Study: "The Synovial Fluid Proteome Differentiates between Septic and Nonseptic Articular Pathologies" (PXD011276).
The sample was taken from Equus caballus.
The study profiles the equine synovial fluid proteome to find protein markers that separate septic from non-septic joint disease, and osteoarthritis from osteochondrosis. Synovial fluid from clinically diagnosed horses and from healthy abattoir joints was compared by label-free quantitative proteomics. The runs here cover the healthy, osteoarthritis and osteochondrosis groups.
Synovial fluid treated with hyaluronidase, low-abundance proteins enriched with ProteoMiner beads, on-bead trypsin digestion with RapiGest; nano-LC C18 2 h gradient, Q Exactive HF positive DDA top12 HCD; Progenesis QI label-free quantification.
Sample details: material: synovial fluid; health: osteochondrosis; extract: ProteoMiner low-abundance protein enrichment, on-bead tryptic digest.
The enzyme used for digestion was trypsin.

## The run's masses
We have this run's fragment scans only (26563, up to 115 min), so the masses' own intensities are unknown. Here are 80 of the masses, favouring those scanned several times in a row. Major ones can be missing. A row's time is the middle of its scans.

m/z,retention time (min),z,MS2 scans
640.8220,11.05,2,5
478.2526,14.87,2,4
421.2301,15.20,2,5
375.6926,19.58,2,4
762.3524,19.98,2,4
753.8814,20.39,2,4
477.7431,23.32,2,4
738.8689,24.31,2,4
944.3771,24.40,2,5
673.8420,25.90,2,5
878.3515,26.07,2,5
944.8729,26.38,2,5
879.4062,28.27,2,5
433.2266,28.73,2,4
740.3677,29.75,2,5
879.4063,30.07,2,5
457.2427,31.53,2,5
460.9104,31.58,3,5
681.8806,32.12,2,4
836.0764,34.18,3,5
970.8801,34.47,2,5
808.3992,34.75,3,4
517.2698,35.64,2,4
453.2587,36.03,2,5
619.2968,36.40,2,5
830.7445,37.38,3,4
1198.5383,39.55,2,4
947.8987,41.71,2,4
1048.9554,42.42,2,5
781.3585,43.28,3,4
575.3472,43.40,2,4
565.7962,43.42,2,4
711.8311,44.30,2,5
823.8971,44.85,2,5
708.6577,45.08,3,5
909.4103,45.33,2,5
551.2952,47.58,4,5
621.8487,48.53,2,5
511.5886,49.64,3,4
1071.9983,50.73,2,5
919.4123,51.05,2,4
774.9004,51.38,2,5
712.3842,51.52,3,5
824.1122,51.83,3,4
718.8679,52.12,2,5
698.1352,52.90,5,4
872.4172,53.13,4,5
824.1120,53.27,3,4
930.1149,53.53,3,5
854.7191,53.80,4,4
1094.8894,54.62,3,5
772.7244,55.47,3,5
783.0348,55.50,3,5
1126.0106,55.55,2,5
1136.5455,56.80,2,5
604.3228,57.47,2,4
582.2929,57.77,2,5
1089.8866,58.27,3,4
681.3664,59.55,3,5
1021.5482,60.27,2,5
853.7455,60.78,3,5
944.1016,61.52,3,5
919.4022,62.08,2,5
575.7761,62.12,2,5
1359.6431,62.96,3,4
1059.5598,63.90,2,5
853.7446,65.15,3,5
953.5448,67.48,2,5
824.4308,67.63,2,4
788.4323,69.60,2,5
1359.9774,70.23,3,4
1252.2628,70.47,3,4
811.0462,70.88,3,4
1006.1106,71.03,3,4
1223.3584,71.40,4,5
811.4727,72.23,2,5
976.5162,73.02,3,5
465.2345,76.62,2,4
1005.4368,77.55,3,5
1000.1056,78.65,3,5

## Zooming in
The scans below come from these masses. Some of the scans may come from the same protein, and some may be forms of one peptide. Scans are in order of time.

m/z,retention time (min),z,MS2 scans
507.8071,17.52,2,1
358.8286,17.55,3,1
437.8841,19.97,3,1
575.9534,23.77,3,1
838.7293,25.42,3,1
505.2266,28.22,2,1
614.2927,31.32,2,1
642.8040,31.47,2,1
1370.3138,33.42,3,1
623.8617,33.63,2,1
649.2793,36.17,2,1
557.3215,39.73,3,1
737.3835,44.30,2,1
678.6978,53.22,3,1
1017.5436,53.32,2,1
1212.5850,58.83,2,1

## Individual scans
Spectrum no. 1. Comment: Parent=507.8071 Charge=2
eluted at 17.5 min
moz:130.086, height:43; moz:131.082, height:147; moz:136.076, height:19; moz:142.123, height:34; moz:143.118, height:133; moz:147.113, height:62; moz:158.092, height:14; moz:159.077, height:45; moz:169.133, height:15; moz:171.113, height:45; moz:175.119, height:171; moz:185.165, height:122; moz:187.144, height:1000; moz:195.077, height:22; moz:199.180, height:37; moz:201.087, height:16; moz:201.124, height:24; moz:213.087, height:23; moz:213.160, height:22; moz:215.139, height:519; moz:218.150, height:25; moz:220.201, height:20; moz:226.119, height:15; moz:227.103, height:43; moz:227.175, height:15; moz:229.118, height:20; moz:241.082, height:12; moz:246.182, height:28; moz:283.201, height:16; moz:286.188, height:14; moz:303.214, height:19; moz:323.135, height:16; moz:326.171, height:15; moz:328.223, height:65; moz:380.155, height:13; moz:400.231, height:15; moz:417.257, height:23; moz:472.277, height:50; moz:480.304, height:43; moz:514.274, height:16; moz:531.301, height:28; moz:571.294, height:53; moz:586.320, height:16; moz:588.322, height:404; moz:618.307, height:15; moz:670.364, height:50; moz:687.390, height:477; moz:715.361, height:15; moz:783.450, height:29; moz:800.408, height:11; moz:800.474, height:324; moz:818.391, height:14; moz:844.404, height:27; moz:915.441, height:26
Fragment ions: -
Candidates, best first: no confident match

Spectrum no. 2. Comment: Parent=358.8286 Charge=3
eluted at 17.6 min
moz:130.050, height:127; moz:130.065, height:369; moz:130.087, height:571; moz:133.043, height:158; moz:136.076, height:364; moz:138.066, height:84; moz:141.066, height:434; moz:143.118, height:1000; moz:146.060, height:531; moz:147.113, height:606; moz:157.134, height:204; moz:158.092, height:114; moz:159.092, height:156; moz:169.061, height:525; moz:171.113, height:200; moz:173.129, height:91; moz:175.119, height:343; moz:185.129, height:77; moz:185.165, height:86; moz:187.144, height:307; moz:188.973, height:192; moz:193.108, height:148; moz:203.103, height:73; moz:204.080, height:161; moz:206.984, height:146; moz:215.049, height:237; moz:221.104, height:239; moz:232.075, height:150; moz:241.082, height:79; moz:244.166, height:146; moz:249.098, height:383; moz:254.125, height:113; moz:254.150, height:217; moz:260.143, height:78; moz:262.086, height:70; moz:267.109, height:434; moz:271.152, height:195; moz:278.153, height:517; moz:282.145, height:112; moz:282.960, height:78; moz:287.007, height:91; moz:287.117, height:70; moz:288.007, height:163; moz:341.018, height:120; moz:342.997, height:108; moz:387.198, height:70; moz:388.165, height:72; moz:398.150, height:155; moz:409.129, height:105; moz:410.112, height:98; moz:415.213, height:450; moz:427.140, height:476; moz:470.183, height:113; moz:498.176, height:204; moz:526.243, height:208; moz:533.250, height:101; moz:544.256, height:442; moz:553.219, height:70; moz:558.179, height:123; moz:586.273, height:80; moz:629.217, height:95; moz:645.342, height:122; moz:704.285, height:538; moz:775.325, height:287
Fragment ions:
- 147.113: y1 +K
- 278.153: y2 +M
- 415.213: y3 +H
- 544.256: y4 +E
- 704.285: y5 +C[+57.0215]
- 775.325: y6 +A
- 388.165: y6 2+
- 130.087: y1-NH3
- 260.143: y2-H2O
- 526.243: y4-H2O
- 169.061: b2-H2O
- 282.145: b3-H2O
- 398.150: internal EHM
- 409.129: internal C[+57.0215]EH-H2O
- 427.140: internal C[+57.0215]EH
- 498.176: internal AC[+57.0215]EH
- 558.179: internal C[+57.0215]EHM
- 133.043: imm. C(cam)
Candidates, best first:
* EGLAC[+57.0215]EHMK (0.99)

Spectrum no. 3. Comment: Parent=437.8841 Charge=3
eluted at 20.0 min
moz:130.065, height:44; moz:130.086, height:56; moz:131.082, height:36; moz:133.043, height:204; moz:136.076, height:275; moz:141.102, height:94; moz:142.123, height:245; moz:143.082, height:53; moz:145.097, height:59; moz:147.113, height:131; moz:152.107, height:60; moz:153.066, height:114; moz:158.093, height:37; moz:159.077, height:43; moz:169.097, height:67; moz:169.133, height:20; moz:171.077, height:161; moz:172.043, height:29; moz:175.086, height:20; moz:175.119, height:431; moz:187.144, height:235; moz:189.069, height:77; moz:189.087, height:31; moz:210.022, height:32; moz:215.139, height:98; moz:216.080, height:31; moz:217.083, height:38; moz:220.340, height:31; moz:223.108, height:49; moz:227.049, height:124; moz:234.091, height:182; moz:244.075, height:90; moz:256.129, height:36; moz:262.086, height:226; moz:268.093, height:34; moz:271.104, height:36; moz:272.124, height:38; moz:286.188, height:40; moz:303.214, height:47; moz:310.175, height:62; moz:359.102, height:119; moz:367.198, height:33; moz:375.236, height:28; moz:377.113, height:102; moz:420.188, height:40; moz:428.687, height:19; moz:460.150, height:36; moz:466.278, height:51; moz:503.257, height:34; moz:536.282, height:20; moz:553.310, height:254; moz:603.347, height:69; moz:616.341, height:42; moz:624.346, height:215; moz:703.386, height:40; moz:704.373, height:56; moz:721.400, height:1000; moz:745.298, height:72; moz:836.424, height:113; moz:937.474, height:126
Fragment ions:
- 175.119: y1 +R
- 303.214: y2 +K
- 466.278: y3 +Y
- 553.310: y4 +S
- 624.346: y5 +A
- 721.400: y6 +P
- 836.424: y7 +D
- 937.474: y8 +T
- 215.139: b2 +IT
- 158.093: y1-NH3
- 286.188: y2-NH3
- 536.282: y4-NH3
- 703.386: y6-H2O
- 704.373: y6-NH3
- 187.144: a2
- 131.082: internal AS-CO
- 141.102: internal PA-CO
- 159.077: internal AS
- 169.097: internal PA
- 189.087: internal TD-CO
- 217.083: internal TD
- 234.091: internal TC[+57.0215]-CO
- 244.075: internal TC[+57.0215]-H2O
- 256.129: internal PAS
- 262.086: internal TC[+57.0215]
- 359.102: internal C[+57.0215]TD-H2O
- 377.113: internal C[+57.0215]TD
- 133.043: imm. C(cam)
- 136.076: imm. Y
Candidates, best first:
* ITC[+57.0215]TDPASYKR (0.99)

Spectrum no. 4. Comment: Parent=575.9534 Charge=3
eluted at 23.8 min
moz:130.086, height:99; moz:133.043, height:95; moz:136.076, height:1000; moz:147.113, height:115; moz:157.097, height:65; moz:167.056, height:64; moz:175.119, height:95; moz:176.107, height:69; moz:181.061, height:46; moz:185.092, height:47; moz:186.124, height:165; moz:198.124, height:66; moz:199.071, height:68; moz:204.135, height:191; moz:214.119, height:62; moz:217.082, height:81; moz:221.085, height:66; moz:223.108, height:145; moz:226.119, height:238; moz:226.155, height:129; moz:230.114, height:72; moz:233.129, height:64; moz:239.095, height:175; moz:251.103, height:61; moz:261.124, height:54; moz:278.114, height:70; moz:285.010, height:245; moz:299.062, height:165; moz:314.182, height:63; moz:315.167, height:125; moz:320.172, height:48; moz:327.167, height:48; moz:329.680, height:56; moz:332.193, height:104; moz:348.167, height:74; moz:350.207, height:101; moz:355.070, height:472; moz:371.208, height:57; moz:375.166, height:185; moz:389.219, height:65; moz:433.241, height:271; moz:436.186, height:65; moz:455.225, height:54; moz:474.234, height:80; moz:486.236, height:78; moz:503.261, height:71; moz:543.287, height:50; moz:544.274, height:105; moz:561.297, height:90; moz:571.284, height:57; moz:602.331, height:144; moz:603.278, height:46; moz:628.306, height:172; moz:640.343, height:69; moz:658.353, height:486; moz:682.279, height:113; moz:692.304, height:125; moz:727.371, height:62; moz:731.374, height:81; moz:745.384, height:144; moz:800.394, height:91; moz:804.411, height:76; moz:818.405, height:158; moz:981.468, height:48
Fragment ions:
- 147.113: y1 +K
- 204.135: y2 +G
- 332.193: y3 +Q
- 433.241: y4 +T
- 561.297: y5 +Q
- 658.353: y6 +P
- 329.680: y6 2+
- 745.384: y7 +S
- 226.155: b2 +KP
- 389.219: b3 +Y
- 503.261: b4 +N
- 602.331: b5 +V
- 731.374: b6 +E
- 818.405: b7 +S
- 981.468: b8 +Y
- 130.086: y1-NH3
- 186.124: y2-H2O
- 314.182: y3-H2O
- 315.167: y3-NH3
- 543.287: y5-H2O
- 544.274: y5-NH3
- 640.343: y6-H2O
- 727.371: y7-H2O
- 371.208: b3-H2O
- 486.236: b4-NH3
- 800.394: b7-H2O
- 157.097: internal SP-CO
- 185.092: internal SP
- 198.124: internal PQ-CO
- 199.071: internal ES-H2O
- 214.119: internal NV
- 217.082: internal ES
- 223.108: internal SY-CO
- 226.119: internal PQ
- 230.114: internal QT
- 233.129: internal PY-CO
- 251.103: internal SY
- 261.124: internal PY
- 278.114: internal YN
- 327.167: internal PQT
- 375.166: internal PYN
- 455.225: internal PQTQ
- 474.234: internal PYNV
- 603.278: internal PYNVE
- 136.076: imm. Y
Candidates, best first:
* KPYNVESYSPQTQGK (0.99)

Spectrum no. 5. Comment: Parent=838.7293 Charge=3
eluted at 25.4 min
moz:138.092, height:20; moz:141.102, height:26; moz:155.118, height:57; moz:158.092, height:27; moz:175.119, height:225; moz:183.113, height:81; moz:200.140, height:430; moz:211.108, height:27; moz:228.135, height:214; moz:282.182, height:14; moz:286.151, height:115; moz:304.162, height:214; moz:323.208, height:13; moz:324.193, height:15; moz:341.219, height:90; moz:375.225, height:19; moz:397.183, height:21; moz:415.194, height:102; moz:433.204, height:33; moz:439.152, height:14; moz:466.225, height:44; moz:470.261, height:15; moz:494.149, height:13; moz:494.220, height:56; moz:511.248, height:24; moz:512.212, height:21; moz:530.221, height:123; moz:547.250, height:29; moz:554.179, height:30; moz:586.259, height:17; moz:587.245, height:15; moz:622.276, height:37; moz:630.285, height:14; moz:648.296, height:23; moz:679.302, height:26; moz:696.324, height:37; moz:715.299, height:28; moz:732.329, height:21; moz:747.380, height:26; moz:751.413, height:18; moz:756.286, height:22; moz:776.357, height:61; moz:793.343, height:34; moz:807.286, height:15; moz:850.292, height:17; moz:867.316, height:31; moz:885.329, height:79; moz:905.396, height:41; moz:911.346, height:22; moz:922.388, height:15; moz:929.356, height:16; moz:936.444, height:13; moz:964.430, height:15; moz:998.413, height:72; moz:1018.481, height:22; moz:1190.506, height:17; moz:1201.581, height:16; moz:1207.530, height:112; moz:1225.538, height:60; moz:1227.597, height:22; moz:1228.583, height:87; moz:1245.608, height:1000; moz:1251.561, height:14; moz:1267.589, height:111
Fragment ions:
- 175.119: y1 +R
- 304.162: y2 +E
- 228.135: b2 +VQ
- 341.219: b3 +L
- 158.092: y1-NH3
- 286.151: y2-H2O
- 211.108: b2-NH3
- 323.208: b3-H2O
- 324.193: b3-NH3
- 200.140: a2
Candidates, best first:
* VQLN[+0.9840]FSAMASEVEEVKRC[+57.0215]MER (0.70)
* VQLNFSAMASEVEEVKRC[+57.0215]MER selected as M+1 (0.05)
* something else (0.25)
The 1 Da shift has two readings: isotope or deamidation.

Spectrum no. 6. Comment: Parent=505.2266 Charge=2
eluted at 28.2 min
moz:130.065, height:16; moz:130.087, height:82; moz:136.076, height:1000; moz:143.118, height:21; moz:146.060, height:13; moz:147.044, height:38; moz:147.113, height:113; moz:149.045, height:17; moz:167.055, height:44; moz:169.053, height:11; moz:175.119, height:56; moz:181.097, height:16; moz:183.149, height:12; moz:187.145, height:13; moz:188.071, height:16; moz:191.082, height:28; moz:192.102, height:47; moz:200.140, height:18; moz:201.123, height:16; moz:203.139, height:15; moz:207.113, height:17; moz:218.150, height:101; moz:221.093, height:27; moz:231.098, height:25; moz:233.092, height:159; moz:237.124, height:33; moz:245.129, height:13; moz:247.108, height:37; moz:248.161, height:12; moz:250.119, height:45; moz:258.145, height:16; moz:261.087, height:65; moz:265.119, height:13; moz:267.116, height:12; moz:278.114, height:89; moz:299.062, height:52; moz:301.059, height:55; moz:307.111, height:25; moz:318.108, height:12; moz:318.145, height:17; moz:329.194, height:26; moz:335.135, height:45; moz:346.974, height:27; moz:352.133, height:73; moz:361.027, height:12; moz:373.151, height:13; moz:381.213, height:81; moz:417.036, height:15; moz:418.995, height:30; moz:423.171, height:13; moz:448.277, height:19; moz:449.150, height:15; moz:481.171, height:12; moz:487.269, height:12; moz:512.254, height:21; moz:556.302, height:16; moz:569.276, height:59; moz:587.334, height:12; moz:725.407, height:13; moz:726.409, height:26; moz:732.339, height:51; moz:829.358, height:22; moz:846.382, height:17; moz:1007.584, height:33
Fragment ions:
- 147.113: y1 +K
- 218.150: y2 +A
- 381.213: y3 +Y
- 512.254: y4 +M
- 569.276: y5 +G
- 732.339: y6 +Y
- 846.382: y7 +N
- 278.114: b2 +YN
- 130.087: y1-NH3
- 200.140: y2-H2O
- 201.123: y2-NH3
- 829.358: y7-NH3
- 261.087: b2-NH3
- 423.171: b3-H2O
- 481.171: b4-NH3
- 250.119: a2
- 221.093: internal YG
- 335.135: internal NYG
- 352.133: internal YGM
- 136.076: imm. Y
Candidates, best first:
* YNYGMYAK (0.99)

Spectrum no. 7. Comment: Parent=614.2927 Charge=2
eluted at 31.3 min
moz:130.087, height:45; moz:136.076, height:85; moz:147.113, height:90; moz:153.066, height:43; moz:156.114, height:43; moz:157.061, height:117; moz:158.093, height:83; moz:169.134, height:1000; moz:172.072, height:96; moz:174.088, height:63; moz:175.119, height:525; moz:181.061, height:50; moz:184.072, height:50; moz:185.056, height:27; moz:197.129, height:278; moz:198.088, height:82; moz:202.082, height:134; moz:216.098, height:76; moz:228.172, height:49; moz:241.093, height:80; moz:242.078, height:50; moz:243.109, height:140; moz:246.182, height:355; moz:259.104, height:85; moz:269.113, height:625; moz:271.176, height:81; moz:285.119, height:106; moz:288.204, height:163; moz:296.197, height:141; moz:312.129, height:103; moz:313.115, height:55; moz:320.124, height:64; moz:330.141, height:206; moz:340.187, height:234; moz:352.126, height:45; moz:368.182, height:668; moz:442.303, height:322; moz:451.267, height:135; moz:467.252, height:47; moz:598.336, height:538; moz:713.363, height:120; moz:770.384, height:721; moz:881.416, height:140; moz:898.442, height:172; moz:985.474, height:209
Fragment ions:
- 175.119: y1 +R
- 288.204: y2 +I
- 451.267: y3 +Y
- 598.336: y4 +F
- 713.363: y5 +D
- 770.384: y6 +G
- 898.442: y7 +Q
- 985.474: y8 +S
- 243.109: b3 +AGN
- 330.141: b4 +S
- 158.093: y1-NH3
- 271.176: y2-NH3
- 881.416: y7-NH3
- 312.129: b4-H2O
- 313.115: b4-NH3
- 172.072: internal GN
- 174.088: internal NS-CO
- 184.072: internal NS-H2O
- 198.088: internal SQ-H2O
- 202.082: internal NS
- 216.098: internal SQ
- 241.093: internal GNS-H2O
- 259.104: internal GNS
- 320.124: internal GDF
- 136.076: imm. Y
Candidates, best first:
* AGNSQGDFYIR (0.99)

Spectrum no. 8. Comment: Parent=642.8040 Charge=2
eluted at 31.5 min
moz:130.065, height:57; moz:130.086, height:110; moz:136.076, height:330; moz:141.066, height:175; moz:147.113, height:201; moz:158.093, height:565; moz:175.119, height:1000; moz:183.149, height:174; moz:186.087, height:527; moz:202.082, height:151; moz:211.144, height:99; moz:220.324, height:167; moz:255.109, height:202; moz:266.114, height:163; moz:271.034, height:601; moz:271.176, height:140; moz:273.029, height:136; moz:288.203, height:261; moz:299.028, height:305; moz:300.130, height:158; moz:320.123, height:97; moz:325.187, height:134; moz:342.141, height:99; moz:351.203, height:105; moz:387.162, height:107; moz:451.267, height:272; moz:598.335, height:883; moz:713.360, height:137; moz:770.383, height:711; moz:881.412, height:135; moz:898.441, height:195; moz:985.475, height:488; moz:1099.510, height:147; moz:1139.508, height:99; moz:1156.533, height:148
Relative to scan 7, this peptide measures about 57.02 Da heavier. Shared peaks include that scan's y1, y2, y3, y4, y5, y6, y7 and y8. Shifted by that mass: that scan's b3 to 300.130, b4 to 387.162.
Fragment ions:
- 175.119: y1 +R
- 288.203: y2 +I
- 451.267: y3 +Y
- 598.335: y4 +F
- 713.360: y5 +D
- 770.383: y6 +G
- 898.441: y7 +Q
- 985.475: y8 +S
- 1099.510: y9 +N
- 1156.533: y10 +G
- 186.087: b2 +[+57.0215]-AG
- 300.130: b3 +N
- 387.162: b4 +S
- 271.176: y2-NH3
- 881.412: y7-NH3
- 1139.508: y10-NH3
- 158.093: a2
- 202.082: internal NS
- 320.123: internal GDF
- 136.076: imm. Y
Candidates, best first:
* [+57.0215]-AGNSQGDFYIR (0.90)

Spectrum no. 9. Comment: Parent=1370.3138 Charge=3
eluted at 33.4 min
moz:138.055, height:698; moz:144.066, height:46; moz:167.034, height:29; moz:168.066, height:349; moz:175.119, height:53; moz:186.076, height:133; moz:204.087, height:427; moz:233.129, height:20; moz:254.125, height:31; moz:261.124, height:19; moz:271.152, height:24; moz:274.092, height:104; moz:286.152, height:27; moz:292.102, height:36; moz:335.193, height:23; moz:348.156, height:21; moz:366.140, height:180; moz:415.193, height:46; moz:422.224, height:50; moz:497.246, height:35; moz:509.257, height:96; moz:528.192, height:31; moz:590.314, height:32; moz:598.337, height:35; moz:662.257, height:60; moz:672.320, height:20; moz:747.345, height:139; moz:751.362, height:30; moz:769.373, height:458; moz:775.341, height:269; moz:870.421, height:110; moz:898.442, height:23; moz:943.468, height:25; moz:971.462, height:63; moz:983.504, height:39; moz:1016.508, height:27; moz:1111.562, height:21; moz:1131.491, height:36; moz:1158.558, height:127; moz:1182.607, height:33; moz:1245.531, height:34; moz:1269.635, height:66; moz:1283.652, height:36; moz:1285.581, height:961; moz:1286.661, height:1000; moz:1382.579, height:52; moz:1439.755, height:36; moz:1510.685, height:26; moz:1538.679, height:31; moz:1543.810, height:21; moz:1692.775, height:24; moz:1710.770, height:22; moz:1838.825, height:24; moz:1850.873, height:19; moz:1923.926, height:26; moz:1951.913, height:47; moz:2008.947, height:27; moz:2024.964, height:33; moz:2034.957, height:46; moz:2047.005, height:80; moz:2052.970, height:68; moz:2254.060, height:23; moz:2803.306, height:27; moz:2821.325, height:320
Fragment ions: -
Candidates, best first: no peptide assigned

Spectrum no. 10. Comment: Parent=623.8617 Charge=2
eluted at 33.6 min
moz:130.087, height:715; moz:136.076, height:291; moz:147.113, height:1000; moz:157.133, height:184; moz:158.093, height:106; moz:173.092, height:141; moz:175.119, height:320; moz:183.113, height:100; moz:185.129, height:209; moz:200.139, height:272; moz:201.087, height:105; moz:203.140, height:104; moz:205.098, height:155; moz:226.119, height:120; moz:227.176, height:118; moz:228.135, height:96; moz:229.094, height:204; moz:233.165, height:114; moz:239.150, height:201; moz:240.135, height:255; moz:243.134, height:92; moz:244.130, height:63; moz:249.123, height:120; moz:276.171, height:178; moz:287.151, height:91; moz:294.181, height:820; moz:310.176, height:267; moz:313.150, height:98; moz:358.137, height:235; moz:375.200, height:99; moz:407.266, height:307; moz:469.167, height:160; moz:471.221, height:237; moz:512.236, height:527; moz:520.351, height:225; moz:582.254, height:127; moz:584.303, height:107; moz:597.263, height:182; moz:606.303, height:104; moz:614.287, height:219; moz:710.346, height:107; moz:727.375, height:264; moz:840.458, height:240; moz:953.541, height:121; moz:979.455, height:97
Fragment ions:
- 147.113: y1 +K
- 294.181: y2 +F
- 407.266: y3 +L
- 520.351: y4 +L
- 614.287: b5
- 727.375: b6 +I
- 840.458: b7 +L
- 953.541: b8 +L
- 130.087: y1-NH3
- 276.171: y2-H2O
- 239.150: b2-H2O
- 240.135: b2-NH3
- 597.263: b5-NH3
- 710.346: b6-NH3
- 227.176: internal IL
- 229.094: internal NN
- 243.134: internal EI
- 358.137: internal NNE
- 471.221: internal NNEI
Candidates, best first:
* KQNNEILLFK (0.99)

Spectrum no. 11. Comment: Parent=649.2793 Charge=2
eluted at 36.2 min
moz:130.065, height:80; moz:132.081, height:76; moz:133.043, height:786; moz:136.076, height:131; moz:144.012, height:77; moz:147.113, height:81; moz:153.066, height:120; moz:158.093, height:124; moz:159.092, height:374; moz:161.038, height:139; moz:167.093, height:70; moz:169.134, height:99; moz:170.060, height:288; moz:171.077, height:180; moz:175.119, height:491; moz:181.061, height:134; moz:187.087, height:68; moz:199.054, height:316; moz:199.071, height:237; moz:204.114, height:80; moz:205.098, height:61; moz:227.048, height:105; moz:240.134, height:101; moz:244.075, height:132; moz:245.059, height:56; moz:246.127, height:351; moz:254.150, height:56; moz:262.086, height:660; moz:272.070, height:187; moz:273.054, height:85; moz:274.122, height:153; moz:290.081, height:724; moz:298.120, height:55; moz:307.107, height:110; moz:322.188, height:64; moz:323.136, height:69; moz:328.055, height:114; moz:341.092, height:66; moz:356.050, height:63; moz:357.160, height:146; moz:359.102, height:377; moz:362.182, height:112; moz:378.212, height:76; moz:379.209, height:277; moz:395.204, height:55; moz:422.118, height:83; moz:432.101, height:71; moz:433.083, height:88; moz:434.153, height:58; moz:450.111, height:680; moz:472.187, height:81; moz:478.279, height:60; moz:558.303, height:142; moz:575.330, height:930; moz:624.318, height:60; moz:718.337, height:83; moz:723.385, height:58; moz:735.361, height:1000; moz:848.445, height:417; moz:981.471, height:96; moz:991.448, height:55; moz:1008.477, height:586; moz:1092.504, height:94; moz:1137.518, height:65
Fragment ions:
- 175.119: y1 +R
- 322.188: y2 +F
- 379.209: y3 +G
- 478.279: y4 +V
- 575.330: y5 +P
- 735.361: y6 +C[+57.0215]
- 848.445: y7 +I
- 1008.477: y8 +C[+57.0215]
- 1137.518: y9 +E
- 290.081: b2 +C[+57.0215]E
- 450.111: b3 +C[+57.0215]
- 158.093: y1-NH3
- 362.182: y3-NH3
- 558.303: y5-NH3
- 718.337: y6-NH3
- 991.448: y8-NH3
- 272.070: b2-H2O
- 432.101: b3-H2O
- 133.043: a1
- 262.086: a2
- 422.118: a3
- 205.098: internal GF
- 246.127: internal C[+57.0215]I-CO
- 254.150: internal PVG
- 274.122: internal C[+57.0215]I
- 357.160: internal C[+57.0215]PV
- 434.153: internal C[+57.0215]IC[+57.0215]
Candidates, best first:
* C[+57.0215]EC[+57.0215]IC[+57.0215]PVGFR (0.99)

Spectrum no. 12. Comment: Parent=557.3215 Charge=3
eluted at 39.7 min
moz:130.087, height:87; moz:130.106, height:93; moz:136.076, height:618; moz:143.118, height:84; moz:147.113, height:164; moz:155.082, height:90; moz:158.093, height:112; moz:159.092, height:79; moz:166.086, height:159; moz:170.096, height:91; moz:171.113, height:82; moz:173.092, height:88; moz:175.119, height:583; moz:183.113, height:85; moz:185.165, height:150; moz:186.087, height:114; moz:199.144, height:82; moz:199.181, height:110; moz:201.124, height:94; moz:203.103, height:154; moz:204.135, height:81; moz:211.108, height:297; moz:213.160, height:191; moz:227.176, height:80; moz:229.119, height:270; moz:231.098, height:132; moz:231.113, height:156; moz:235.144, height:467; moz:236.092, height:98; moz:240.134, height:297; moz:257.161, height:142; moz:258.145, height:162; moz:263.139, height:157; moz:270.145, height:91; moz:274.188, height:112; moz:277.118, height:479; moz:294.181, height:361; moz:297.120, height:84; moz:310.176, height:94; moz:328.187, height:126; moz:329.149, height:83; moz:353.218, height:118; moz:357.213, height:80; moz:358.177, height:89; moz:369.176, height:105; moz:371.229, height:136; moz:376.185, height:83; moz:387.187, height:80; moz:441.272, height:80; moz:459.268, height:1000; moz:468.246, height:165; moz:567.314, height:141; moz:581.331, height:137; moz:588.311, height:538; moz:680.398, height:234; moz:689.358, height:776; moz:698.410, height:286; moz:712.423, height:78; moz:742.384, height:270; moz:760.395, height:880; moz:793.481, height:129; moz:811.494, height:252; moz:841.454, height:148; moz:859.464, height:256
Fragment ions:
- 175.119: y1 +R
- 274.188: y2 +V
- 459.268: y4 +GQ
- 588.311: y5 +E
- 689.358: y6 +T
- 760.395: y7 +A
- 859.464: y8 +V
- 258.145: b2 +EK
- 387.187: b3 +E
- 698.410: b6 +VVL
- 811.494: b7 +L
- 158.093: y1-NH3
- 257.161: y2-NH3
- 742.384: y7-H2O
- 841.454: y8-H2O
- 240.134: b2-H2O
- 369.176: b3-H2O
- 468.246: b4-H2O
- 567.314: b5-H2O
- 680.398: b6-H2O
- 793.481: b7-H2O
- 143.118: internal VA-CO
- 155.082: internal AT-H2O
- 171.113: internal VA
- 173.092: internal AT
- 185.165: internal VL-CO
- 186.087: internal GQ
- 199.144: internal VV
- 199.181: internal LL-CO
- 201.124: internal EV-CO
- 203.103: internal TE-CO
- 211.108: internal EV-H2O
- 213.160: internal VL
- 227.176: internal LL
- 229.119: internal EV
- 231.098: internal TE
- 310.176: internal EVV-H2O
- 328.187: internal EVV
- 357.213: internal KEV
- 441.272: internal EVVL
Candidates, best first:
* EKEVVLLVATEGQVR (0.99)

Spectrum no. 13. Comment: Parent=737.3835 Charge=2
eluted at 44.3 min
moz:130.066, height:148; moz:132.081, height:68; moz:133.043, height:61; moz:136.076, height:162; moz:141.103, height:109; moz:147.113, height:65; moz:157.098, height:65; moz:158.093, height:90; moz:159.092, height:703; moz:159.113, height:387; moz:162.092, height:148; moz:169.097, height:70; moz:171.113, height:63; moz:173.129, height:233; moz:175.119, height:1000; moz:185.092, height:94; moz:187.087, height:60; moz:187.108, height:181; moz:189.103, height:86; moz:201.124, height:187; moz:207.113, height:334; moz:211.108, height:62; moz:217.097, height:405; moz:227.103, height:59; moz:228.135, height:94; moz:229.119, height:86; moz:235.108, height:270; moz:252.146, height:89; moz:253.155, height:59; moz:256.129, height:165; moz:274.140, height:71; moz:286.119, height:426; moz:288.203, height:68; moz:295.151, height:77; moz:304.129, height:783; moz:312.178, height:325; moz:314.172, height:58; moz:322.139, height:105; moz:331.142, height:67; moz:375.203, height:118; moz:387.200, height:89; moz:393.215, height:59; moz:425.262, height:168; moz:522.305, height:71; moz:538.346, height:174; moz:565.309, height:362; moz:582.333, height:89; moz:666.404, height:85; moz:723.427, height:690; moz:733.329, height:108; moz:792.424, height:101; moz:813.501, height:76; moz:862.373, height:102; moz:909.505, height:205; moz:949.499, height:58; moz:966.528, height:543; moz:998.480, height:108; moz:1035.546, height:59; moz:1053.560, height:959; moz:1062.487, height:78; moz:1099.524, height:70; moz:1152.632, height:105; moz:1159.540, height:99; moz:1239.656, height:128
Fragment ions:
- 175.119: y1 +R
- 312.178: y2 +H
- 425.262: y3 +L
- 538.346: y4 +L
- 666.404: y5 +Q
- 723.427: y6 +G
- 909.505: y7 +W
- 966.528: y8 +G
- 1053.560: y9 +S
- 1152.632: y10 +V
- 1239.656: y11 +S
- 235.108: b2 +FS
- 322.139: b3 +S
- 158.093: y1-NH3
- 295.151: y2-NH3
- 949.499: y8-NH3
- 1035.546: y9-H2O
- 217.097: b2-H2O
- 304.129: b3-H2O
- 733.329: b7-H2O
- 207.113: a2
- 159.113: internal SV-CO
- 169.097: internal SV-H2O
- 187.108: internal SV
- 256.129: internal SSV-H2O
- 274.140: internal SSV
- 331.142: internal SGW
- 159.092: imm. W
Candidates, best first:
* FSSVSGWGQLLHR (0.99)

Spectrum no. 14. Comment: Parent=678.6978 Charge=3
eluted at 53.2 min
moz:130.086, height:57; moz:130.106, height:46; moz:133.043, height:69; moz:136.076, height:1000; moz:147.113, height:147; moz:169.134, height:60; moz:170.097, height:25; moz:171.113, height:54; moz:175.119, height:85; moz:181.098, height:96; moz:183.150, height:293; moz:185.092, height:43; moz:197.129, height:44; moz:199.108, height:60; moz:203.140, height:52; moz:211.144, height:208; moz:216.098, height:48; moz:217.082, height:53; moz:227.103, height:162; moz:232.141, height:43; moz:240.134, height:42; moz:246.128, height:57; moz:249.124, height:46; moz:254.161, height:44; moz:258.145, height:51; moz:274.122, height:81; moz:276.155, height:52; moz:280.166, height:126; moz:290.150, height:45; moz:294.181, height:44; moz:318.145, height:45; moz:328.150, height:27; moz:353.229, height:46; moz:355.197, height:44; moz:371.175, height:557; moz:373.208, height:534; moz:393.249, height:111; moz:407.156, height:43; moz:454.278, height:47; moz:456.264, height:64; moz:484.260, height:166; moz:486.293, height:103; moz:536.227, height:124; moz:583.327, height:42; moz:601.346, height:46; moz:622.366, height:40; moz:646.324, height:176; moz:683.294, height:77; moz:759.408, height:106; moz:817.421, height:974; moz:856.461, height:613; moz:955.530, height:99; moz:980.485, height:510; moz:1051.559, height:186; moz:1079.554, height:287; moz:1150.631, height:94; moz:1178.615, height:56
Fragment ions:
- 147.113: y1 +K
- 276.155: y2 +E
- 373.208: y3 +P
- 486.293: y4 +L
- 646.324: y5 +C[+57.0215]
- 759.408: y6 +L
- 856.461: y7 +P
- 955.530: y8 +V
- 254.161: b2 +RP
- 353.229: b3 +V
- 454.278: b4 +T
- 601.346: b5 +F
- 817.421: b7 +TD
- 980.485: b8 +Y
- 1079.554: b9 +V
- 1178.615: b10 +V
- 130.086: y1-NH3
- 258.145: y2-H2O
- 355.197: y3-H2O
- 1051.559: a9
- 1150.631: a10
- 169.134: internal PV-CO
- 183.150: internal PL-CO
- 197.129: internal PV
- 199.108: internal PE-CO
- 211.144: internal PL
- 217.082: internal TD
- 227.103: internal PE
- 246.128: internal LC[+57.0215]-CO
- 249.124: internal TF
- 274.122: internal LC[+57.0215]
- 371.175: internal PLC[+57.0215]
- 484.260: internal PLC[+57.0215]L
- 133.043: imm. C(cam)
- 136.076: imm. Y
Candidates, best first:
* RPVTFTDYVVPLC[+57.0215]LPEK (0.99)

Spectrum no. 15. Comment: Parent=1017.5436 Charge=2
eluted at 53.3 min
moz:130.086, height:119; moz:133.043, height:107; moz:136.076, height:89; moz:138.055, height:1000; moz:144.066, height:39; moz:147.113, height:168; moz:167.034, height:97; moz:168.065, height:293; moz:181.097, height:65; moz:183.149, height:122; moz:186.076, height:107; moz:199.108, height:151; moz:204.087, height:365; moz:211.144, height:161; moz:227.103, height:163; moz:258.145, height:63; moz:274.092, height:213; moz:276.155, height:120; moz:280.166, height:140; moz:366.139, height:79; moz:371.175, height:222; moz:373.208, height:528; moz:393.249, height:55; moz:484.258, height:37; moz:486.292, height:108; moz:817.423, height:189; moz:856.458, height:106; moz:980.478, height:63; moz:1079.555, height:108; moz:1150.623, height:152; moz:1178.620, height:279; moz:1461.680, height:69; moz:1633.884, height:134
Same neutral mass as scan 14, at another charge and at about the same time. The peaks in common include that scan's b8, b9, b10, y1, y2, y3, y4 and y7.
Fragment ions:
- 147.113: y1 +K
- 276.155: y2 +E
- 373.208: y3 +P
- 486.292: y4 +L
- 856.458: y7 +PLC[+57.0215]
- 817.423: b7
- 980.478: b8 +Y
- 1079.555: b9 +V
- 1178.620: b10 +V
- 130.086: y1-NH3
- 258.145: y2-H2O
- 1150.623: a10
- 371.175: internal PLC[+57.0215]
- 484.258: internal PLC[+57.0215]L
- 133.043: imm. C(cam)
- 136.076: imm. Y
Candidates, best first:
* RPVTFTDYVVPLC[+57.0215]LPEK (0.99)

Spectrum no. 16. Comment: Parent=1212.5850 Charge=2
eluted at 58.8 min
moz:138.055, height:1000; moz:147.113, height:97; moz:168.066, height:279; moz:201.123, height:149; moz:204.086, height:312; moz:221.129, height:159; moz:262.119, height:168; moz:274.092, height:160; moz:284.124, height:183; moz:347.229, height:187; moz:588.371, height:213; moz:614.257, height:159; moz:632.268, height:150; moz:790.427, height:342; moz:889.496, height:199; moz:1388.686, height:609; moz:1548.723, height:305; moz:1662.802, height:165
Fragment ions:
- 147.113: y1 +K
- 347.229: y3 +SL
- 588.371: y5 +QL
- 790.427: y7 +SD
- 889.496: y8 +V
- 1388.686: y13
- 1548.723: y14 +C[+57.0215]
- 284.124: b3-H2O
- 632.268: b6-H2O
- 201.123: internal SL
- 262.119: internal FN
Candidates, best first:
* EATFNSLLC[+57.0215]PSDAEVSDQLSLK (0.90)

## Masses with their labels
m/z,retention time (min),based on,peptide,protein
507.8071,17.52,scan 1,unlabelled,-
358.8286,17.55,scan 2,EGLAC[+57.0215]EHMK,C8A
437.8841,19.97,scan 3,ITC[+57.0215]TDPASYKR,ACAN
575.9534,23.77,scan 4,KPYNVESYSPQTQGK,C8B
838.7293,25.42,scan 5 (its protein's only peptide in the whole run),VQLN[+0.9840]FSAMASEVEEVKRC[+57.0215]MER (uncertain),"CEP128, if the peptide is right (rests on one peptide)"
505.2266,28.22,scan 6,YNYGMYAK,C8A
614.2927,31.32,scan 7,AGNSQGDFYIR,EFEMP2
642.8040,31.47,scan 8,[+57.0215]-AGNSQGDFYIR,EFEMP2
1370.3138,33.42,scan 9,unlabelled,-
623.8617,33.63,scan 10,KQNNEILLFK,CRP
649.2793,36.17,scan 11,C[+57.0215]EC[+57.0215]IC[+57.0215]PVGFR,C8B
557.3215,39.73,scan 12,EKEVVLLVATEGQVR,ACAN
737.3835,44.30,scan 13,FSSVSGWGQLLHR,Coagulation factor VII (F7ABW7)
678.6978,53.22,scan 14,RPVTFTDYVVPLC[+57.0215]LPEK,Coagulation factor VII (F7ABW7)
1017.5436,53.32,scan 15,RPVTFTDYVVPLC[+57.0215]LPEK,Coagulation factor VII (F7ABW7)
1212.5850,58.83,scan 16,EATFNSLLC[+57.0215]PSDAEVSDQLSLK,A2M

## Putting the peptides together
- Scans 2 and 6: 2 peptides of Complement C8 alpha chain (C8A, A0A5F5PQS3). These scans cover residues 328-335 and 529-537 of its 589 residues.
- Scans 3 and 12: 2 peptides of Aggrecan core protein (ACAN, F7C3C6). These scans cover residues 81-95 and 2636-2646 of its 2665 residues.
- Scans 4 and 11: 2 peptides of Complement component C8 beta chain (C8B, A0A3Q2LBD1). These scans cover residues 212-226 and 521-530 of its 590 residues.
- Scans 13, 14 and 15: 2 peptides of Coagulation factor VII (F7, F7ABW7). These scans cover residues 290-306 and 318-330 of its 446 residues.